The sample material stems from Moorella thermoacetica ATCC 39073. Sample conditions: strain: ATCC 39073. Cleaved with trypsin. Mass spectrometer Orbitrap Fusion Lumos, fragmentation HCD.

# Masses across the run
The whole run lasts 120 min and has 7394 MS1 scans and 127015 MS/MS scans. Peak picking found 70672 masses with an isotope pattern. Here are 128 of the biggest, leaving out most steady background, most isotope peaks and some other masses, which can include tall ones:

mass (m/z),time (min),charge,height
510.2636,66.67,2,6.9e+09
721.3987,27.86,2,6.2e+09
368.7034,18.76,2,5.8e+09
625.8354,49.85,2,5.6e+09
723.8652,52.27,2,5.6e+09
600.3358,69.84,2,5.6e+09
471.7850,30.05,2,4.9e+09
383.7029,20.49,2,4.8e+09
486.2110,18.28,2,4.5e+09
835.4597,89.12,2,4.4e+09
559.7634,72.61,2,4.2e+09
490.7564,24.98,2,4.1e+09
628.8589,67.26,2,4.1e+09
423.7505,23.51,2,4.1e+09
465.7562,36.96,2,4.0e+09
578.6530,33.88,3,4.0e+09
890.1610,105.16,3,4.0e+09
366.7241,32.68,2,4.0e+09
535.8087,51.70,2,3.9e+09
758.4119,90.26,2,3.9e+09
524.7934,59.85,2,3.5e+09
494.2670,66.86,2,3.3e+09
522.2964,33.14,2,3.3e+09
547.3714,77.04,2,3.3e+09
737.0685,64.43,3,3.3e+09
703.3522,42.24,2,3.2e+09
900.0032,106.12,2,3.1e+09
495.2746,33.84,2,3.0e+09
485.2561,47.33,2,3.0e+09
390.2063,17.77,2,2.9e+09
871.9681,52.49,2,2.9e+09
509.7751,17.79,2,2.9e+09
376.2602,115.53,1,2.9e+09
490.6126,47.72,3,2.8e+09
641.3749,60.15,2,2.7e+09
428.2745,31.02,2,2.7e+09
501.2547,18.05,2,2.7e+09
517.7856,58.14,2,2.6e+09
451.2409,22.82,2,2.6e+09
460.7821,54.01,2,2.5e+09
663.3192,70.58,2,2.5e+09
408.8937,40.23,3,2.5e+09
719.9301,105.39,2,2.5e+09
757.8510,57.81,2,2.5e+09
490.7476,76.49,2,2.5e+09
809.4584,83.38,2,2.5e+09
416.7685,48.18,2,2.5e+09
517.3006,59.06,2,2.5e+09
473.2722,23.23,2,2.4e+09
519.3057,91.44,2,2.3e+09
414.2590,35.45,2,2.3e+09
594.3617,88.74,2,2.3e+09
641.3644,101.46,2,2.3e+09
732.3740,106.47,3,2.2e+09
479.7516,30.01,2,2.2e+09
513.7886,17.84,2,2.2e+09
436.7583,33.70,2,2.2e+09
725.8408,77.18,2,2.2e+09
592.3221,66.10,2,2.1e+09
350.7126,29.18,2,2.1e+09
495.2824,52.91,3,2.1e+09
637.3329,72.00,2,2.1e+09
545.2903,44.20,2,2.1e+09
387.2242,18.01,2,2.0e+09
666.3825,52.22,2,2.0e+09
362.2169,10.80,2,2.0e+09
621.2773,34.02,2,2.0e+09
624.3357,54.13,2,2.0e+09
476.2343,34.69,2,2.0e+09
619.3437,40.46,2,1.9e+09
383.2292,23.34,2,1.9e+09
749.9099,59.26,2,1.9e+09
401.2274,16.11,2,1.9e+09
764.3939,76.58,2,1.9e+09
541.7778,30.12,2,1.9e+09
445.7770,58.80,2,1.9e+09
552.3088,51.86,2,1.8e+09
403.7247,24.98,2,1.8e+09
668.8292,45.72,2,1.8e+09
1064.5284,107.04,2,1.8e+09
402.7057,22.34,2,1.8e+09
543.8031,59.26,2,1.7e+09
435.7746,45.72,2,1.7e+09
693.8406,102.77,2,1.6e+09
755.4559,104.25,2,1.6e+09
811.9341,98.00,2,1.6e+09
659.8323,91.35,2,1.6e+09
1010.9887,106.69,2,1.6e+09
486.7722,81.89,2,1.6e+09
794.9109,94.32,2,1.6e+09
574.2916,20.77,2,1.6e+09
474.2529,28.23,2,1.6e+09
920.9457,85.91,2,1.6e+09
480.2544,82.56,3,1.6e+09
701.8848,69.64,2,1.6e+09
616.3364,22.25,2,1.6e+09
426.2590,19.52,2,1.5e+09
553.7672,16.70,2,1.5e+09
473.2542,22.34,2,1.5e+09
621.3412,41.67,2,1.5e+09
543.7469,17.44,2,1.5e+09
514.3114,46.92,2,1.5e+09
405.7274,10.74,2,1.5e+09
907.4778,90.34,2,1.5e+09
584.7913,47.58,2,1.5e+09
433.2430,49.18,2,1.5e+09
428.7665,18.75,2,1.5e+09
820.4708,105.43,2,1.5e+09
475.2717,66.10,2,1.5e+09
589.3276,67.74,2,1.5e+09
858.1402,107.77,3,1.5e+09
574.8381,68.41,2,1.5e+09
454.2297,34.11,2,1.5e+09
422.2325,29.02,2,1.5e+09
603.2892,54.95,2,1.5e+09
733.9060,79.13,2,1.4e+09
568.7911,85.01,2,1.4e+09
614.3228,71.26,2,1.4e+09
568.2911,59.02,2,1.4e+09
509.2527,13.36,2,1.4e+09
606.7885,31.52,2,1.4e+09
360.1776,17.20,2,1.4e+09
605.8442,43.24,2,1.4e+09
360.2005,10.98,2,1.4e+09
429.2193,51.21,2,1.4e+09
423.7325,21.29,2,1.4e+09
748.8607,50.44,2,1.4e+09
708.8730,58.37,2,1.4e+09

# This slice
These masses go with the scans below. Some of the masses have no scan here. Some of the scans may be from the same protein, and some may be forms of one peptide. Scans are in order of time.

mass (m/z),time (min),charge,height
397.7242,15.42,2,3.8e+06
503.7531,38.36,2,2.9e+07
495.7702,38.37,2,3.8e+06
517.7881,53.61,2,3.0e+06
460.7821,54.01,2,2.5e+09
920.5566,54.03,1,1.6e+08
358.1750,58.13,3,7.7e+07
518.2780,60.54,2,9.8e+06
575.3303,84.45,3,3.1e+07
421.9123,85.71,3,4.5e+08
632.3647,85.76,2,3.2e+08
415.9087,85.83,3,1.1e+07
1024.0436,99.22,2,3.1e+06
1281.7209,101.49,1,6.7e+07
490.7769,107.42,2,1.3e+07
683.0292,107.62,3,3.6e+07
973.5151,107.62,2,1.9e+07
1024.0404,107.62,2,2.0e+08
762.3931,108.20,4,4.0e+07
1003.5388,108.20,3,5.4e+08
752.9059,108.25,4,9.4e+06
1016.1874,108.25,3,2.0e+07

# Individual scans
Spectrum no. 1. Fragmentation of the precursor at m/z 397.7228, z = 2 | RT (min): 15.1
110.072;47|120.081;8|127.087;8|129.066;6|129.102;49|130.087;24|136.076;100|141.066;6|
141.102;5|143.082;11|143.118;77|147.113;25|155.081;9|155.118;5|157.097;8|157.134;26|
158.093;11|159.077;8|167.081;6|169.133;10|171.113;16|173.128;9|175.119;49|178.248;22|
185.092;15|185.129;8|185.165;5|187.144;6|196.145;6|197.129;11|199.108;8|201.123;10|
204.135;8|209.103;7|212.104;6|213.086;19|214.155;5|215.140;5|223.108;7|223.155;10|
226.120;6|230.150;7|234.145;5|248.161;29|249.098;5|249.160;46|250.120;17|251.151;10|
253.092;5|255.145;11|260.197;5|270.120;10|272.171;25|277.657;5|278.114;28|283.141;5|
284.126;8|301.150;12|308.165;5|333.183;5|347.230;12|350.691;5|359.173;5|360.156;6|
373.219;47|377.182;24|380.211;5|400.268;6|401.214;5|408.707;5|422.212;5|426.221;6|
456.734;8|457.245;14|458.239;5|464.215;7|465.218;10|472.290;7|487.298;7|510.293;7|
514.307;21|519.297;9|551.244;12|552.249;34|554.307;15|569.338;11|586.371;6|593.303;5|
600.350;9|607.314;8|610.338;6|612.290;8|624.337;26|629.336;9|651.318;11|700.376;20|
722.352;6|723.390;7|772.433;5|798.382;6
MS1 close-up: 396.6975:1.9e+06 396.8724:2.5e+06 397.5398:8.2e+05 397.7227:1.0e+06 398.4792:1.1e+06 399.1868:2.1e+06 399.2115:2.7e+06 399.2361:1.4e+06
Assignment: AVNYVTK
Posterior probability: 95%
Source protein: Corrinoid/iron-sulfur protein large subunit (acsC, Q07340)
What each peak is: 136.076 imm(Y), 143.118 a2, 129.102 y1-H2O, 248.161 y2, 624.337 y5, 147.113 y1, 130.087 y1-NH3, 377.182 internal-VNY, 171.113 b2, 347.230 y3, 607.314 y5-NH3, 510.293 y4, 230.150 y2-H2O

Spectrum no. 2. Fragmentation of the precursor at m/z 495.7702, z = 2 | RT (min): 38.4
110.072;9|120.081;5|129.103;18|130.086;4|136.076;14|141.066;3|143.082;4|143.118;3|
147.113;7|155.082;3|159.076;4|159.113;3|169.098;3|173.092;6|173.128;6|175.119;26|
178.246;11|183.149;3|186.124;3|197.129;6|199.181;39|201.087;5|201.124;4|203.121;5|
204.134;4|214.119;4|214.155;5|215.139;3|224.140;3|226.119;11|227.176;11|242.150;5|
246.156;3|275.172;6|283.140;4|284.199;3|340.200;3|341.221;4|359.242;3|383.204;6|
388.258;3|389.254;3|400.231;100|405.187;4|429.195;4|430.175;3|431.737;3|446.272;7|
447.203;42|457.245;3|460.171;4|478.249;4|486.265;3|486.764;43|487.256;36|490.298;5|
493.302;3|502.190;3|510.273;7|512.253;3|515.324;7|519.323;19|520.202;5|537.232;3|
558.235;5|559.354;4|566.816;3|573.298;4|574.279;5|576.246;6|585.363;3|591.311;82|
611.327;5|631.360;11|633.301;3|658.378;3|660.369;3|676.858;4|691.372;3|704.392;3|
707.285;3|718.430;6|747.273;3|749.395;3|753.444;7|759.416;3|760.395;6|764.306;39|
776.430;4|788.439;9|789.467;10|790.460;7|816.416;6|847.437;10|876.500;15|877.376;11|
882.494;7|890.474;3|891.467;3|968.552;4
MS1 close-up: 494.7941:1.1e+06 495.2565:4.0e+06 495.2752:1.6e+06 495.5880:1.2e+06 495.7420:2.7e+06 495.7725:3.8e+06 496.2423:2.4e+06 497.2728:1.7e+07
Assignment: QLVLDPGAR with a sodium ion in place of a proton (+21.982 Da) (unlocalised)
Posterior probability: 90%
Source protein: Corrinoid/iron-sulfur protein large subunit (acsC, Q07340)
What each peak is: 400.231 y4, 591.311 b5, 486.764 precursor-H2O^2, 487.256 precursor-NH3^2, 175.119 y1, 226.119 internal-PGA, 383.204 y4-NH3, 816.416 b8, 242.150 b2, 574.279 b5-NH3, 214.155 a2, 573.298 b5-H2O, 341.221 b3, 749.395 y7, 537.232 y5, 246.156 y2, 633.301 y6-NH3, 224.140 b2-H2O, 431.737 y8^2

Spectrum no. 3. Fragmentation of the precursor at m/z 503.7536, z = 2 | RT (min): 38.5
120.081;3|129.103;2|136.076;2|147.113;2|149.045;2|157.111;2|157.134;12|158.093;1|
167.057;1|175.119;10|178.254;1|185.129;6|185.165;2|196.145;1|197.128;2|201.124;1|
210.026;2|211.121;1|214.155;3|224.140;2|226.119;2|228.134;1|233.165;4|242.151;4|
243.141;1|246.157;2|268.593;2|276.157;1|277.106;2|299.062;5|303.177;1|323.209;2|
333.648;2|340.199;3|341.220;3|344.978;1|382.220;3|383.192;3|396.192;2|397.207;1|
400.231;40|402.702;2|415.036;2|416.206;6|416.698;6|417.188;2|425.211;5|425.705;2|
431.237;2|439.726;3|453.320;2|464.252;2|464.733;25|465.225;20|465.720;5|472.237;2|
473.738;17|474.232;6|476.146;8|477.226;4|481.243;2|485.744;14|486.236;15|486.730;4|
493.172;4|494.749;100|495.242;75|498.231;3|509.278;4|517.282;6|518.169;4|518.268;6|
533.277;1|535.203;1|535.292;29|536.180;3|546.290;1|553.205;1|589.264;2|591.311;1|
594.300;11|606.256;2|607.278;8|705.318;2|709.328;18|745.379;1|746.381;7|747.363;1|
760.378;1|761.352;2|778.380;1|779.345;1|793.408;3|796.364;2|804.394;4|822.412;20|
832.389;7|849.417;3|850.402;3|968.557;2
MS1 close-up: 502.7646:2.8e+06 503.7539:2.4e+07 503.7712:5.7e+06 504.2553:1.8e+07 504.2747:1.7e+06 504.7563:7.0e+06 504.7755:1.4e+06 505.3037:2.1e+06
Compared with scan 2, the neutral mass is about 15.97 Da heavier. The peaks in common include that scan's b2, b3, y1, y2 and y4. Shifted by that mass, divided by the ion's charge: that scan's b5 to 607.278, b8 to 832.389, y5 to 553.205, y8^2 to 439.726.
Assignment: QLVLDPGAR plus a calcium ion in place of two protons (+37.947 Da), site not determined
Posterior probability: 90%
Source protein: Corrinoid/iron-sulfur protein large subunit (acsC, Q07340)
What each peak is: 494.749 precursor-H2O^2, 495.242 precursor-NH3^2, 400.231 y4, 175.119 y1, 607.278 b5, 832.389 b8, 804.394 a8, 242.151 b2, 536.180 y5-NH3, 382.220 y4-H2O, 214.155 a2, 341.220 b3, 439.726 y8^2, 323.209 b3-H2O, 589.264 b5-H2O, 224.140 b2-H2O, 277.106 y5^2, 268.593 y5-NH3^2, 333.648 y6^2, 226.119 internal-PGA, 246.157 y2, 761.352 b7, 303.177 y3, 553.205 y5, 158.093 y1-NH3

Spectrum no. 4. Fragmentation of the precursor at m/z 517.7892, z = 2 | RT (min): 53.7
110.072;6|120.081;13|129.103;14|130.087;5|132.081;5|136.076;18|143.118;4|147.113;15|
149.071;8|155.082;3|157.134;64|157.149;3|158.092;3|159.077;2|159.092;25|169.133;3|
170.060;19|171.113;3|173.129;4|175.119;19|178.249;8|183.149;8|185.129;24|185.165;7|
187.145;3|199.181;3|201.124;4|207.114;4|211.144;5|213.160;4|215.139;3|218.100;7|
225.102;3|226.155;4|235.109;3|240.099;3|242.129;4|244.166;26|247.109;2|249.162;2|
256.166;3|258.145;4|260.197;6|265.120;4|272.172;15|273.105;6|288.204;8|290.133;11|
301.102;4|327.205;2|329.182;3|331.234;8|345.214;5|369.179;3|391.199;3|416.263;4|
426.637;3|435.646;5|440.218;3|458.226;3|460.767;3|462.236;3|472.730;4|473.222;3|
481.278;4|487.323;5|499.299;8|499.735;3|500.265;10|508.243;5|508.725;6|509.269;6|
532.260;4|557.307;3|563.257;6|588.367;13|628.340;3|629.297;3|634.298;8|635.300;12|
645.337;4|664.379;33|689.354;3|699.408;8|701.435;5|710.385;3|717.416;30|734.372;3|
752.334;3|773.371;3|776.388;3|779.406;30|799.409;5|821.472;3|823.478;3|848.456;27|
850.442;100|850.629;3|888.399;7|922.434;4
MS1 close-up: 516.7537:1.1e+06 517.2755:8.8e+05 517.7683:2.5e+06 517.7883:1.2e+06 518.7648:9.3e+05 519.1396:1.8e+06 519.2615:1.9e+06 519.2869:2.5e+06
Assignment: AIADFTQIR
Posterior probability: 90%
Source protein: Corrinoid/iron-sulfur protein large subunit (acsC, Q07340)
What each peak is: 850.442 y7, 157.134 a2, 664.379 y5, 779.406 y6, 185.129 b2, 175.119 y1, 120.081 imm(F), 288.204 y2, 499.299 y4-H2O, 509.269 precursor-NH3^2, 416.263 y3, 158.092 y1-NH3, 256.166 b3
Probable co-eluting peptide: WMETGVALK [z=2] - 147.113 y1, 260.197 y2, 331.234 y3, 487.323 y5, 717.416 y7, 848.456 y8

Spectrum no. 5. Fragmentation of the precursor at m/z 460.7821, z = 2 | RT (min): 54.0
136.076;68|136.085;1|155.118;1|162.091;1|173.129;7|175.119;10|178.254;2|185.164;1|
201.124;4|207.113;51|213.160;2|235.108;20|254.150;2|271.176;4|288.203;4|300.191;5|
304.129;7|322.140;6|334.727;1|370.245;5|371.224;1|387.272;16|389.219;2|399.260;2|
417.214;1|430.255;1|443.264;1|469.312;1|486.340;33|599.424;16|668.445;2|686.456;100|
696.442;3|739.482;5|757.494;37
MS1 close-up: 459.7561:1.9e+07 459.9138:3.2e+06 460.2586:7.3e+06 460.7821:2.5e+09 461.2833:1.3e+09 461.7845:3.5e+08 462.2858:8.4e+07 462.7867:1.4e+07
Assignment: YASLVVLR
Posterior probability: 99%
Source protein: Corrinoid/iron-sulfur protein large subunit (acsC, Q07340)
What each peak is: 686.456 y6, 136.076 imm(Y), 207.113 a2, 757.494 y7, 486.340 y4, 235.108 b2, 599.424 y5, 387.272 y3, 175.119 y1, 304.129 b3-H2O, 173.129 internal-SL-CO, 322.140 b3, 300.191 internal-SLV, 739.482 y7-H2O, 370.245 y3-NH3, 271.176 y2-NH3, 288.203 y2, 201.124 internal-SL, 399.260 internal-SLVV, 668.445 y6-H2O, 213.160 internal-LV, 417.214 b4-H2O, 185.164 internal-LV-CO, 469.312 y4-NH3, 334.727 y6-H2O^2

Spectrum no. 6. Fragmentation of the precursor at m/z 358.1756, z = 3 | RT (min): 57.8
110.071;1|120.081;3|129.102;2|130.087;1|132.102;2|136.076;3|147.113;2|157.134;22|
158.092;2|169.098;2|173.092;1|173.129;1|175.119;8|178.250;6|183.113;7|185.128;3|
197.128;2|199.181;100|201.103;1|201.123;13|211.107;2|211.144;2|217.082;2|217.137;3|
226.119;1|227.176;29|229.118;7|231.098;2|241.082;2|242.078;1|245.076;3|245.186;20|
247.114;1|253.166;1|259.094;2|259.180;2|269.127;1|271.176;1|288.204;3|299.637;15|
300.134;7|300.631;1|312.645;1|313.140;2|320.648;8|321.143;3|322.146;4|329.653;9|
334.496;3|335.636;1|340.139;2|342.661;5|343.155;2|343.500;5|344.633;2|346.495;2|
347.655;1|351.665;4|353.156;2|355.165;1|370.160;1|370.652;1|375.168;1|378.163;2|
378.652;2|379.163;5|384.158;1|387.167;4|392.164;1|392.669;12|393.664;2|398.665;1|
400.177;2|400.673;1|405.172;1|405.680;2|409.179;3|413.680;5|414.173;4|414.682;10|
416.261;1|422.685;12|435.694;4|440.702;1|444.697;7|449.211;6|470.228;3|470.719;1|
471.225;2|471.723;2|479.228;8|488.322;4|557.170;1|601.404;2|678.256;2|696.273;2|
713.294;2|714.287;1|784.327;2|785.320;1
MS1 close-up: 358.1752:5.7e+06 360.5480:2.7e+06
Assignment: AIADFTQIR and a calcium ion in place of two protons (+37.947 Da), position not fixed by the fragments
Posterior probability: 35%
Lower-ranked matches: other 65%
Source protein: Corrinoid/iron-sulfur protein large subunit (acsC, Q07340), if the peptide is right
What each peak is: 157.134 a2, 175.119 y1, 444.697 y7^2, 435.694 y7-H2O^2, 334.496 y8^3, 185.128 b2, 288.204 y2, 409.179 y6^2, 120.081 imm(F), 158.092 y1-NH3, 400.177 y6-H2O^2, 416.261 y3, 785.320 b7, 271.176 y2-NH3

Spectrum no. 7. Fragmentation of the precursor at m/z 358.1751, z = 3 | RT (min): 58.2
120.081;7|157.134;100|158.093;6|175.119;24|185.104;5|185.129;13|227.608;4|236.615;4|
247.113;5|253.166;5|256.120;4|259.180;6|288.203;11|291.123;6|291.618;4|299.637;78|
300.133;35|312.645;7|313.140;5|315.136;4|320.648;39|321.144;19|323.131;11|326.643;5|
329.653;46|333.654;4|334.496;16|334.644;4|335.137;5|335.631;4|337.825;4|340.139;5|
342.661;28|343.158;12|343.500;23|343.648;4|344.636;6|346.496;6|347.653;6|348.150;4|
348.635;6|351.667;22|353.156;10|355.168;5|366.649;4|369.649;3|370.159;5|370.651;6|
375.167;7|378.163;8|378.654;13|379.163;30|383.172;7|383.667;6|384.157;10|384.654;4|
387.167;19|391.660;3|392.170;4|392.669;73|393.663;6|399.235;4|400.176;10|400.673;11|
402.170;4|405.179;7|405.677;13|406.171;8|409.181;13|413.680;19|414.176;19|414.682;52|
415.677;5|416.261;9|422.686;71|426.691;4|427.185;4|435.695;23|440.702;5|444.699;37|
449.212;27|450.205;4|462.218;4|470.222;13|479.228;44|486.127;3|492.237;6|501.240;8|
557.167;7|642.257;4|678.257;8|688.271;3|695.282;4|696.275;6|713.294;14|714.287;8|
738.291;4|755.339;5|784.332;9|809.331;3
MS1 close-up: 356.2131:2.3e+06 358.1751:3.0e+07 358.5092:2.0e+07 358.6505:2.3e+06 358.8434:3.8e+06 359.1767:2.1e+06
Compared with scan 4, the neutral mass is about 37.94 Da heavier. The peaks in common include that scan's b2, y1, y2 and y3.
Assignment: AIADFTQIR + a calcium ion in place of two protons (+37.947 Da) (site open)
Posterior probability: 90%
Source protein: Corrinoid/iron-sulfur protein large subunit (acsC, Q07340)
What each peak is: 157.134 a2, 444.699 y7^2, 175.119 y1, 435.695 y7-H2O^2, 334.496 y8^3, 409.181 y6^2, 185.129 b2, 288.203 y2, 400.176 y6-H2O^2, 416.261 y3, 501.240 y8^2, 120.081 imm(F), 492.237 y8-H2O^2, 158.093 y1-NH3, 399.235 y3-NH3

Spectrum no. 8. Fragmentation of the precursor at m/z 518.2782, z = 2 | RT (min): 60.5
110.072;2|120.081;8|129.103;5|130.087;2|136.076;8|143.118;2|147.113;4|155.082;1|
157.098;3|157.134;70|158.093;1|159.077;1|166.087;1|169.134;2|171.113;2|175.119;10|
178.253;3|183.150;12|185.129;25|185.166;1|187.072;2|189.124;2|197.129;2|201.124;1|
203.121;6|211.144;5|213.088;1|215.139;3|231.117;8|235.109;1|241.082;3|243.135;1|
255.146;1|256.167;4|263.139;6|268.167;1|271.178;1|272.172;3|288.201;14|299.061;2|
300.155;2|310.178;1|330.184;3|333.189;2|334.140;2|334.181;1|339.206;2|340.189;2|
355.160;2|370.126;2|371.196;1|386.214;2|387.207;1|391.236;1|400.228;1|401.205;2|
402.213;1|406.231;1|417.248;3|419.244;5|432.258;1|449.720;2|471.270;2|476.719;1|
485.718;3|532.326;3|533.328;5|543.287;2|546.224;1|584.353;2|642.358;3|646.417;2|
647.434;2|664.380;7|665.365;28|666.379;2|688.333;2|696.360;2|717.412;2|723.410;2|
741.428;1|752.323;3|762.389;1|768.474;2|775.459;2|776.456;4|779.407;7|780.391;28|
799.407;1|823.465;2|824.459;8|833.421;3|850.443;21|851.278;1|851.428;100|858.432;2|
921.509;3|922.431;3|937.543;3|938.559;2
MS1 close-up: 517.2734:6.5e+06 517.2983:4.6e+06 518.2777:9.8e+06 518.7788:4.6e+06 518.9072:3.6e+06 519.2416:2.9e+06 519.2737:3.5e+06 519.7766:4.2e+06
Compared with scan 4, the neutral mass is about 0.98 Da heavier. Shared peaks include that scan's b2, b3, y1 and y2. Shifted by that mass: that scan's y3 to 417.248, y5 to 665.365, y6 to 780.391, y7 to 851.428.
Assignment: AIADFTQ(deam)IR
Posterior probability: 99%
Source protein: Corrinoid/iron-sulfur protein large subunit (acsC, Q07340)
What each peak is: 851.428 y7, 157.134 a2, 665.365 y5, 780.391 y6, 185.129 b2, 288.201 y2, 175.119 y1, 120.081 imm(F), 256.167 b3, 417.248 y3, 833.421 y7-H2O, 215.139 internal-Q(deam)I-CO, 187.072 internal-AD, 333.189 y5^2, 334.140 internal-ADF, 300.155 internal-IAD, 762.389 y6-H2O, 243.135 internal-Q(deam)I, 271.178 y2-NH3, 158.093 y1-NH3, 159.077 internal-AD-CO, 371.196 b4

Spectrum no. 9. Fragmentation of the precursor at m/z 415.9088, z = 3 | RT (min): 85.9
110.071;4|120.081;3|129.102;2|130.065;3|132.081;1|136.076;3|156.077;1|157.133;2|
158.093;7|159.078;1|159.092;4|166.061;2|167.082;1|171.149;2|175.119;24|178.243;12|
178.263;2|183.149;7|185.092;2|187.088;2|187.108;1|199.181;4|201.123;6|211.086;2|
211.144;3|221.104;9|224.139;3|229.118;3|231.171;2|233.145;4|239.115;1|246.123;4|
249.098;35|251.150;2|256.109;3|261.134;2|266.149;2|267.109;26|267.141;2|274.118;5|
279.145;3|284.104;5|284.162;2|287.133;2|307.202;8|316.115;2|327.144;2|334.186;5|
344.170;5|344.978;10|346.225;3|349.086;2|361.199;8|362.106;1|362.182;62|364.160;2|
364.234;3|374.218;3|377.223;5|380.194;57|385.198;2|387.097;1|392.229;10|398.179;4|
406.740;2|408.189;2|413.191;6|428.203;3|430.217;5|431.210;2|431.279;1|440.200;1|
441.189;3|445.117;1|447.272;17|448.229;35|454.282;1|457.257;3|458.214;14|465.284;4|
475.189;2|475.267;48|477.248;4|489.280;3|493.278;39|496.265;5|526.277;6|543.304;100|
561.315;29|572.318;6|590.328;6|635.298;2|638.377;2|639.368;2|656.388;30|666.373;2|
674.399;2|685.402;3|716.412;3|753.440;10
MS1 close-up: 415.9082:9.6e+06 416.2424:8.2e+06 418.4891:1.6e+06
Assignment: no peptide assigned

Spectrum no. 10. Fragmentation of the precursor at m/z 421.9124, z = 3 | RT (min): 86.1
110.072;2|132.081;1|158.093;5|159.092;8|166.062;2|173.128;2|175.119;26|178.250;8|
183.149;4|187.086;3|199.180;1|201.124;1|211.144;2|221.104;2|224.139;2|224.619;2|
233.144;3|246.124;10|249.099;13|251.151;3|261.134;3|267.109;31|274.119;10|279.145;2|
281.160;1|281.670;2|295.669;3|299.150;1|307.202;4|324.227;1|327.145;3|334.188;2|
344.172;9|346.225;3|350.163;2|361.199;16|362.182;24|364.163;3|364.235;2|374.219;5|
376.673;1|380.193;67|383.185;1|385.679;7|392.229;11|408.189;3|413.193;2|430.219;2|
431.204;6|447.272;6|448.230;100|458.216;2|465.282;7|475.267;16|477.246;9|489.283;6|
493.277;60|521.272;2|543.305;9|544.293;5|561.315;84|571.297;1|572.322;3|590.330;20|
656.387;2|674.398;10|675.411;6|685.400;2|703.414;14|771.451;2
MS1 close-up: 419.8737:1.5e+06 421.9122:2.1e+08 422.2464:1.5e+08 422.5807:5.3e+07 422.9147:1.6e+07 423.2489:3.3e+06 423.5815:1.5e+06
Assignment: EHLLPLLSWR
Posterior probability: 99%
Source protein: Corrinoid/iron-sulfur protein large subunit (acsC, Q07340)
What each peak is: 448.230 y3, 561.315 y4, 380.193 b3, 493.277 b4, 267.109 b2, 175.119 y1, 362.182 b3-H2O, 590.330 b5, 361.199 y2, 475.267 b4-H2O, 703.414 b6, 249.099 b2-H2O, 674.398 y5, 246.124 internal-SW-CO, 274.119 internal-SW, 344.172 y2-NH3, 543.305 y4-H2O, 159.092 imm(W), 465.282 a4, 431.204 y3-NH3, 158.093 y1-NH3, 544.293 y4-NH3, 183.149 internal-LP-CO, 572.322 b5-H2O, 295.669 b5^2, 251.151 internal-HL, 656.387 y5-H2O, 364.235 internal-HLL, 110.072 imm(H), 685.400 b6-H2O, 211.144 internal-LP, 224.619 y3^2, 430.219 y3-H2O, 173.128 internal-LS-CO, 771.451 y6, 324.227 internal-LLP, 281.160 y4^2, 201.124 internal-LS

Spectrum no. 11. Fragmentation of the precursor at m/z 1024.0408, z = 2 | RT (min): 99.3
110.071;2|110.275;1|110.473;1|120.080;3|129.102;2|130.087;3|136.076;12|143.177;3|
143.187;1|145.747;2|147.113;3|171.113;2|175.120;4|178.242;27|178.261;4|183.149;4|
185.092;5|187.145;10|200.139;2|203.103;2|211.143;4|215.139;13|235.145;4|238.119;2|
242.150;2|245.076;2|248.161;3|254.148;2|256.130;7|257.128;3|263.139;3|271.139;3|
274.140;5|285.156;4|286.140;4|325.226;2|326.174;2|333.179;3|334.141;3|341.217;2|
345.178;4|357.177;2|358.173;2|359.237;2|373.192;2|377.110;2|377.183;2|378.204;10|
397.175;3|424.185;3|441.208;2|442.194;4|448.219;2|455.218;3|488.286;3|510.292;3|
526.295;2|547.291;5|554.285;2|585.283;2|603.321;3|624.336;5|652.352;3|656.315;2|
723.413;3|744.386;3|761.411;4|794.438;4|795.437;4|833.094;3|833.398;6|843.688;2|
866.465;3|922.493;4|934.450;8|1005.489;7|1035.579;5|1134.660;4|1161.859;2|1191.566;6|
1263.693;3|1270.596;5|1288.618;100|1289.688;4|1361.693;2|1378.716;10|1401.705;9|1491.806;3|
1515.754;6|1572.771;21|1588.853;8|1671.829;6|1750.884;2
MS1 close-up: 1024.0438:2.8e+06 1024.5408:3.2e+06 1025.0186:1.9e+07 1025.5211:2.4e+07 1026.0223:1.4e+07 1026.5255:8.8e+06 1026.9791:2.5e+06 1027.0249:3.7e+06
Relative to scan 1, this peptide measures about 1252.64 Da heavier. The peaks in common include scan 1's y1, y2, y4 and y5.
Assignment: TTAANPLDEVLQAVNYVTK
Posterior probability: 99%
Source protein: Corrinoid/iron-sulfur protein large subunit (acsC, Q07340)
What each peak is: 136.076 imm(Y), 1378.716 y12, 1588.853 y14, 256.130 b3-H2O, 624.336 y5, 274.140 b3, 1035.579 y9, 185.092 b2-H2O, 285.156 internal-AVN, 442.194 b5-NH3, 922.493 y8, 1134.660 y10, 345.178 b4, 794.438 y7, 1263.693 y11, 510.292 y4, 130.087 y1-NH3, 248.161 y2, 1491.806 y13, 147.113 y1, 723.413 y6, 448.219 internal-AVNY, 377.183 internal-VNY, 1361.693 y12-NH3, 441.208 b5-H2O, 326.174 internal-PLD, 129.102 y1-H2O, 554.285 internal-PLDEV, 203.103 b2, 341.217 internal-VLQ, 358.173 internal-TAAN

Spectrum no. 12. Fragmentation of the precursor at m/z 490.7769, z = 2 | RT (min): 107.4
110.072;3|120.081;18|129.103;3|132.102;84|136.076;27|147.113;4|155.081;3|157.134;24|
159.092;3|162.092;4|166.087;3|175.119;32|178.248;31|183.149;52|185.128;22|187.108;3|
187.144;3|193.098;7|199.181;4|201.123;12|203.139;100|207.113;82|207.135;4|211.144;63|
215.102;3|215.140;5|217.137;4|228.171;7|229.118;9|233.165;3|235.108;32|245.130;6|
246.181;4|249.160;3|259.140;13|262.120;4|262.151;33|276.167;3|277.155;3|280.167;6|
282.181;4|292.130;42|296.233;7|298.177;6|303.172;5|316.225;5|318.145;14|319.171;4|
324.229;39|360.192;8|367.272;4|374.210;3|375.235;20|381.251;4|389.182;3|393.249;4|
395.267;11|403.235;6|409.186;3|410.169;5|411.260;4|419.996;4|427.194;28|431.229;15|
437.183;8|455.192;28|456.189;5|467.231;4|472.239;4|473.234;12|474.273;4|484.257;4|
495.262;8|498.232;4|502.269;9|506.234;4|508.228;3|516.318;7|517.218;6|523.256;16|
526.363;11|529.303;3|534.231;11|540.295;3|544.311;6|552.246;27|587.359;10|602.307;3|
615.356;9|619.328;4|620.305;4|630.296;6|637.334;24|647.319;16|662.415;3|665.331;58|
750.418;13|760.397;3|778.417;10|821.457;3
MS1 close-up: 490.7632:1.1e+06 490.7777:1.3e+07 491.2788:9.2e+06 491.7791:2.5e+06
Assignment: SFGYPIIAL
Posterior probability: 99%
Source protein: Corrinoid/iron-sulfur protein large subunit (acsC, Q07340)
What each peak is: 203.139 y2, 132.102 y1, 207.113 a2, 211.144 internal-PI, 665.331 b6, 183.149 internal-PI-CO, 292.130 b3, 324.229 internal-PII, 235.108 b2, 455.192 b4, 136.076 imm(Y), 552.246 b5, 637.334 a6, 185.128 y2-H2O, 120.081 imm(F), 647.319 b6-H2O, 431.229 internal-GYPI, 318.145 internal-GYP, 750.418 a7, 395.267 internal-PIIA, 534.231 b5-H2O, 526.363 y5, 778.417 b7, 437.183 b4-H2O, 316.225 y3, 760.397 b7-H2O, 374.210 internal-YPI

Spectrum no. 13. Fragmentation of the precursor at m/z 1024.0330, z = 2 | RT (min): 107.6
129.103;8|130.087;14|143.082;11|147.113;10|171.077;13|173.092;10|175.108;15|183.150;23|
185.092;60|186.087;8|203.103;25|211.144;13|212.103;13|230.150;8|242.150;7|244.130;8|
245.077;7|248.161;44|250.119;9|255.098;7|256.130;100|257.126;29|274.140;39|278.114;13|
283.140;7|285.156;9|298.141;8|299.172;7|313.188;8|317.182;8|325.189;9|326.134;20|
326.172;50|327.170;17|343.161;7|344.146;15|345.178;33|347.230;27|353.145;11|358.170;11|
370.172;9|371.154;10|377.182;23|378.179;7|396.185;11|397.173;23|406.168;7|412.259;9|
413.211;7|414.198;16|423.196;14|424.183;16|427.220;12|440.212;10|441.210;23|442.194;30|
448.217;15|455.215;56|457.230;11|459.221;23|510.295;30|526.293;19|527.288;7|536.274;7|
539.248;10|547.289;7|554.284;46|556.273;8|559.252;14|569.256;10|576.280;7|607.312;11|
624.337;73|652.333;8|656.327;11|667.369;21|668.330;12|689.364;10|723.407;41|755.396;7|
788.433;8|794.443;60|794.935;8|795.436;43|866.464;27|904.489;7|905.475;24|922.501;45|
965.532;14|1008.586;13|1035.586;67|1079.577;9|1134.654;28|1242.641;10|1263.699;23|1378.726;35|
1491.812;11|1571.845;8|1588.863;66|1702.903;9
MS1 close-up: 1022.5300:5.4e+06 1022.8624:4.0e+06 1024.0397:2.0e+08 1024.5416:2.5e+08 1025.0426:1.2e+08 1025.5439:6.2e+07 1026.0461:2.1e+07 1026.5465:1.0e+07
Same precursor as scan 11, but 8 min later. Recurring here: that scan's y7, y8, y9, y10, y11, y12, y13 and y14.
Assignment: TTAANPLDEVLQAVNYVTK
Posterior probability: 90%
Source protein: Corrinoid/iron-sulfur protein large subunit (acsC, Q07340)
What each peak is: 256.130 b3-H2O, 624.337 y5, 1035.586 y9, 1588.863 y14, 794.443 y7, 185.092 b2-H2O, 455.215 internal-PLDE, 326.172 internal-PLD, 554.284 internal-PLDEV, 922.501 y8, 248.161 y2, 723.407 y6, 274.140 b3, 1378.726 y12, 345.178 b4, 442.194 b5-NH3, 510.295 y4, 257.126 internal-AAN, 1134.654 y10, 347.230 y3, 203.103 b2, 905.475 y8-NH3, 183.150 internal-PL-CO, 459.221 b5, 1263.699 y11, 377.182 internal-VNY, 441.210 b5-H2O, 667.369 internal-PLDEVL, 326.134 internal-DEV-H2O, 327.170 b4-H2O, 448.217 internal-AVNY, 344.146 internal-DEV, 175.108 a2, 130.087 y1-NH3, 212.103 internal-NP, 211.144 internal-PL, 278.114 internal-NY, 607.312 y5-NH3, 1491.812 y13, 457.230 internal-LDEV, 143.082 internal-AA, 440.212 internal-NPLD, 147.113 y1, 539.248 b6-NH3, 173.092 internal-TA, 412.259 internal-VLQA, 285.156 internal-AVN, 325.189 internal-NPL, 1702.903 y15, 250.119 internal-NY-CO, 186.087 internal-AN, 317.182 a4, 129.103 y1-H2O, 794.935 y14^2, 230.150 y2-H2O, 556.273 b6, 313.188 internal-LQA, 1571.845 y14-NH3, 652.333 b7-NH3, 244.130 internal-TAA, 245.077 internal-DE, 242.150 internal-LQ, 904.489 y8-H2O, 283.140 internal-ANP, 299.172 internal-QAV

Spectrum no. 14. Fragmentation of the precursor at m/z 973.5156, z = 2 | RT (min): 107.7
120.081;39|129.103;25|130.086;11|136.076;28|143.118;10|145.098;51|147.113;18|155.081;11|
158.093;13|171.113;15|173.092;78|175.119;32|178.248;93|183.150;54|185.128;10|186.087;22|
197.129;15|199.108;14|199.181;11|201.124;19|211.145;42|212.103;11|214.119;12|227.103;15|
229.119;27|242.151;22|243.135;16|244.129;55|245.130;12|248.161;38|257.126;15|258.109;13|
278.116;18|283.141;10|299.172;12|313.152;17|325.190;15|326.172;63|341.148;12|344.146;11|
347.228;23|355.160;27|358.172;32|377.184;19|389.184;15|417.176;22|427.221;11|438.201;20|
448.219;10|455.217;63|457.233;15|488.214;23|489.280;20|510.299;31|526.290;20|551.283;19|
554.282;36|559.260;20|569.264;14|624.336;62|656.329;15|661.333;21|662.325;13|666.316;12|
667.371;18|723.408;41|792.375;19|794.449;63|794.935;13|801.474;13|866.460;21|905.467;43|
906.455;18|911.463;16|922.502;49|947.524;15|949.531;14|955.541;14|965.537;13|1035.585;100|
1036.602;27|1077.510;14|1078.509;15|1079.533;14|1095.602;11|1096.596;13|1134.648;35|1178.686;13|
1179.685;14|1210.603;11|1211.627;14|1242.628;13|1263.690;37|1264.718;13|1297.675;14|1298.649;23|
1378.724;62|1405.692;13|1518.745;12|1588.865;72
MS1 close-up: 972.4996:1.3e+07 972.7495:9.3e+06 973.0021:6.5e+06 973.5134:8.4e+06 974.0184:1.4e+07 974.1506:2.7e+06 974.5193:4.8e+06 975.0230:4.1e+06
Compared with scan 13, the neutral mass is about 101.03 Da lighter. The two peak together, so the shorter may have broken off the longer in the ion source. The peaks in common include that scan's y7, y8, y9, y10, y11, y12, y14 and y14^2.
Assignment: TAANPLDEVLQAVNYVTK
Posterior probability: 99%
Source protein: Corrinoid/iron-sulfur protein large subunit (acsC, Q07340)
What each peak is: 1035.585 y9, 173.092 b2, 1588.865 y14, 326.172 internal-PLD, 455.217 internal-PLDE, 794.449 y7, 624.336 y5, 1378.724 y12, 244.129 b3, 183.150 internal-PL-CO, 145.098 a2, 922.502 y8, 905.467 y8-NH3, 211.145 internal-PL, 723.408 y6, 248.161 y2, 1263.690 y11, 554.282 internal-PLDEV, 1134.648 y10, 358.172 b4, 510.299 y4, 136.076 imm(Y), 229.119 internal-LD, 129.103 y1-H2O, 347.228 y3, 242.151 internal-LQ, 186.087 internal-AN, 438.201 b5-NH3, 201.124 internal-VT, 377.184 internal-VNY, 551.283 b6-NH3, 278.116 internal-NY, 147.113 y1, 667.371 internal-PLDEVL, 171.113 internal-AV, 457.233 internal-LDEV, 257.126 internal-AAN, 325.190 internal-NPL, 158.093 internal-AN-CO, 794.935 y14^2, 299.172 internal-QAV, 666.316 b7-NH3, 341.148 b4-NH3, 214.119 internal-VN, 155.081 b2-H2O, 212.103 internal-NP, 344.146 internal-DEV, 130.086 y1-NH3, 448.219 internal-AVNY, 283.141 internal-ANP, 143.118 internal-AV-CO

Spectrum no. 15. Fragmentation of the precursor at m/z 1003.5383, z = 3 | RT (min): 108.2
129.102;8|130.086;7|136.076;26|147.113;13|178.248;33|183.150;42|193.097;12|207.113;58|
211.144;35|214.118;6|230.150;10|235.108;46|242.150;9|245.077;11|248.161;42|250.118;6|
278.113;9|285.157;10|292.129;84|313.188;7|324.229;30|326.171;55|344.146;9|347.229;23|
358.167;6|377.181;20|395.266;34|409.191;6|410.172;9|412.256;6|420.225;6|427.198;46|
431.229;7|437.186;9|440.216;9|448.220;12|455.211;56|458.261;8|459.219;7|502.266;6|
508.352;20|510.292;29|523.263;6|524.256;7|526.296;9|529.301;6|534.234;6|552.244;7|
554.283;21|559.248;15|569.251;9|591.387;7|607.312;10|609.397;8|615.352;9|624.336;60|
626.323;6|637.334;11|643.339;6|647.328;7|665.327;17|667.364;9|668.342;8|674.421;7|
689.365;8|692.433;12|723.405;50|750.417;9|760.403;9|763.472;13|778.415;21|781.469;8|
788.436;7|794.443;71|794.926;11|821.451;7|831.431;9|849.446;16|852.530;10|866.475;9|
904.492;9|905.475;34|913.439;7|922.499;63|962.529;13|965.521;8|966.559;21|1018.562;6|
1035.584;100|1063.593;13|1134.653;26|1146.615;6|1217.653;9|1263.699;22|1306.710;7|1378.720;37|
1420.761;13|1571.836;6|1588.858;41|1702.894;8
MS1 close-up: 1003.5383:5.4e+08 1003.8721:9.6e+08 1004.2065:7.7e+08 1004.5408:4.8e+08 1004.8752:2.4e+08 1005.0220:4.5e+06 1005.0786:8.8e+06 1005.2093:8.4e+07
Against scan 11, the neutral mass is about 961.53 Da heavier. Shared peaks include that scan's y6, y7, y8, y9, y10, y11, y12 and y14. Moved by the same mass: that scan's b4 to 1306.710 (b13 here).
Assignment: SFGYPIIALTTAANPLDEVLQAVNYVTK
Posterior probability: 99%
Source protein: Corrinoid/iron-sulfur protein large subunit (acsC, Q07340)
What each peak is: 1035.584 y9, 292.129 b3, 794.443 y7, 922.499 y8, 624.336 y5, 207.113 a2, 455.211 internal-PLDE, 326.171 internal-PLD, 723.405 y6, 235.108 b2, 183.150 internal-PI-CO, 248.161 y2, 1588.858 y14, 1378.720 y12, 211.144 internal-PI, 905.475 y8-NH3, 395.266 internal-PIIA, 324.229 internal-PII, 510.292 y4, 1134.653 y10, 136.076 imm(Y), 347.229 y3, 1263.699 y11, 778.415 b7, 554.283 internal-PLDEV, 377.181 internal-VNY, 508.352 internal-PIIAL, 665.327 b6, 849.446 b8, 1063.593 b10, 1420.761 b14, 147.113 y1, 962.529 b9, 448.220 internal-AVNY, 637.334 a6, 794.926 y14^2, 245.077 internal-DE, 607.312 y5-NH3, 230.150 y2-H2O, 285.157 internal-AVN, 750.417 a7, 242.150 internal-LQ, 344.146 internal-DEV, 760.403 b7-H2O, 667.364 internal-PLDEVL, 440.216 internal-NPLD, 278.113 internal-NY, 1217.653 b12-H2O, 904.492 y8-H2O, 437.186 b4-H2O, 1702.894 y15, 129.102 y1-H2O, 609.397 internal-PIIALT, 130.086 y1-NH3, 552.244 b5, 821.451 a8, 431.229 internal-GYPI, 1306.710 b13, 313.188 internal-LQA, 534.234 b5-H2O, 1018.562 y9-NH3, 214.118 internal-VN, 1146.615 b11-H2O, 1571.836 y14-NH3, 250.118 internal-NY-CO, 412.256 internal-VLQA

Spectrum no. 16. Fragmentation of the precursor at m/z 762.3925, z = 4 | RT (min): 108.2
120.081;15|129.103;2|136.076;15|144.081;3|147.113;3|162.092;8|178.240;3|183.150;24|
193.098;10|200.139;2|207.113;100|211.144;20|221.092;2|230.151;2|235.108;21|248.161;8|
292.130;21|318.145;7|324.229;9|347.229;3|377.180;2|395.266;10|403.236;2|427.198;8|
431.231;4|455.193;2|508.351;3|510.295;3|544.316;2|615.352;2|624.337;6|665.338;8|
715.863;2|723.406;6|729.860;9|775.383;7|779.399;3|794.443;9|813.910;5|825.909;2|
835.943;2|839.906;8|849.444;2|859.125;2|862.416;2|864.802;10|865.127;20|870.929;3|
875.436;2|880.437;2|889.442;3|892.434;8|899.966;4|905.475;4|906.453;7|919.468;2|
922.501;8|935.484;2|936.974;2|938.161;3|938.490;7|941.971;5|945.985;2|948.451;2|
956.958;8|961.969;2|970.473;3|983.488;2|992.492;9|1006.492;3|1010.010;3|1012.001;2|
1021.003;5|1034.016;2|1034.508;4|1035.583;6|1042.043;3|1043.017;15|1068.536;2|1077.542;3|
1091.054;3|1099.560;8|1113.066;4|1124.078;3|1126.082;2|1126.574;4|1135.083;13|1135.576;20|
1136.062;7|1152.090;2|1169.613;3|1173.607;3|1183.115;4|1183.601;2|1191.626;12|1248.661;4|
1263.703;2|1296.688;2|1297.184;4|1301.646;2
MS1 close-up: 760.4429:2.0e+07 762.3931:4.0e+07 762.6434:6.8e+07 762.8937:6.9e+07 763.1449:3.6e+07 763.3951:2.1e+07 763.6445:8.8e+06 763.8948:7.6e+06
Compared with scan 15, this peptide measures about 37.95 Da heavier. Recurring here: scan 15's y3, y4, y5, y6, y7, y8, y9 and y11. Moved by the same mass, divided by the ion's charge: scan 15's y14^2 to 813.910.
Assignment: SFGYPIIALTTAANPLDEVLQAVNYVTK + a calcium ion in place of two protons (+37.947 Da) (site open)
Posterior probability: 90%
Source protein: Corrinoid/iron-sulfur protein large subunit (acsC, Q07340)
What each peak is: 207.113 a2, 183.150 internal-PI-CO, 292.130 b3, 235.108 b2, 1135.576 y21^2 M+1, 211.144 internal-PI, 136.076 imm(Y), 120.081 imm(F), 1043.017 y19^2, 1135.083 y21^2, 1191.626 y22^2, 395.266 internal-PIIA, 193.098 internal-GY-CO, 992.492 y18^2, 794.443 y7, 324.229 internal-PII, 1099.560 y20^2, 248.161 y2, 665.338 b6, 427.198 a4, 922.501 y8, 318.145 internal-GYP, 906.453 y16^2, 624.337 y5, 723.406 y6, 1035.583 y9, 941.971 y17^2, 813.910 y14^2, 1297.184 y24^2 M+1, 1126.574 y21-NH3^2, 905.475 y8-NH3, 1183.115 y22-NH3^2, 431.231 internal-GYPI, 1034.508 y19-NH3^2, 1091.054 y20-NH3^2, 510.295 y4, 147.113 y1, 347.229 y3, 508.351 internal-PIIAL, 870.929 y15^2, 129.103 y1-H2O, 1126.082 y21-H2O^2, 862.416 y15-NH3^2, 1034.016 y19-H2O^2, 455.193 b4, 377.180 internal-VNY, 983.488 y18-H2O^2, 230.151 y2-H2O, 1263.703 y11, 221.092 internal-GY, 1296.688 y24^2, 849.444 b8

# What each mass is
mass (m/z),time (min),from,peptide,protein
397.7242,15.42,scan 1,AVNYVTK,acsC
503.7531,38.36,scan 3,QLVLDPGAR with a calcium ion in place of two protons (+37.947 Da) (unlocalised),acsC
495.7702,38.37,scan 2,QLVLDPGAR + a sodium ion in place of a proton (+21.982 Da) (site open),acsC
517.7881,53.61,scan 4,AIADFTQIR,acsC
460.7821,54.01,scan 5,YASLVVLR,acsC
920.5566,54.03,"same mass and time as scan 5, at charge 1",YASLVVLR,acsC
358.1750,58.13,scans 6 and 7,AIADFTQIR with a calcium ion in place of two protons (+37.947 Da) (unlocalised),acsC
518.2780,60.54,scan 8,AIADFTQ(deam)IR,acsC
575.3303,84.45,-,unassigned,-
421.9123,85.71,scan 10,EHLLPLLSWR,acsC
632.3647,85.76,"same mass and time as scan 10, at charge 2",EHLLPLLSWR,acsC
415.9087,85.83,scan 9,unassigned,-
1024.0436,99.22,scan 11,TTAANPLDEVLQAVNYVTK,acsC
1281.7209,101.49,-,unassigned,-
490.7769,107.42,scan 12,SFGYPIIAL,acsC
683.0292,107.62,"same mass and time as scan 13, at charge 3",TTAANPLDEVLQAVNYVTK,acsC
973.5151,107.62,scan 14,TAANPLDEVLQAVNYVTK,acsC
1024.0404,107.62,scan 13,TTAANPLDEVLQAVNYVTK,acsC
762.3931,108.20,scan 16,SFGYPIIALTTAANPLDEVLQAVNYVTK with a calcium ion in place of two protons (+37.947 Da); the site is not settled,acsC
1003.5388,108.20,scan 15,SFGYPIIALTTAANPLDEVLQAVNYVTK,acsC
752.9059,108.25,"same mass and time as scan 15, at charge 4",SFGYPIIALTTAANPLDEVLQAVNYVTK,acsC
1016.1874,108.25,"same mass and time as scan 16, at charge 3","SFGYPIIALTTAANPLDEVLQAVNYVTK, carrying a calcium ion in place of two protons (+37.947 Da) at an undetermined site",acsC

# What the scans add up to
- Scans 1, 2, 3, 4, 5, 7, 8, 10, 11, 12, 13, 14, 15 and 16: 9 peptides of Corrinoid/iron-sulfur protein large subunit (acsC, Q07340). These scans cover residues 228-236, 241-249, 259-294 and 299-308 of its 446 residues. Scan 6 may belong here too.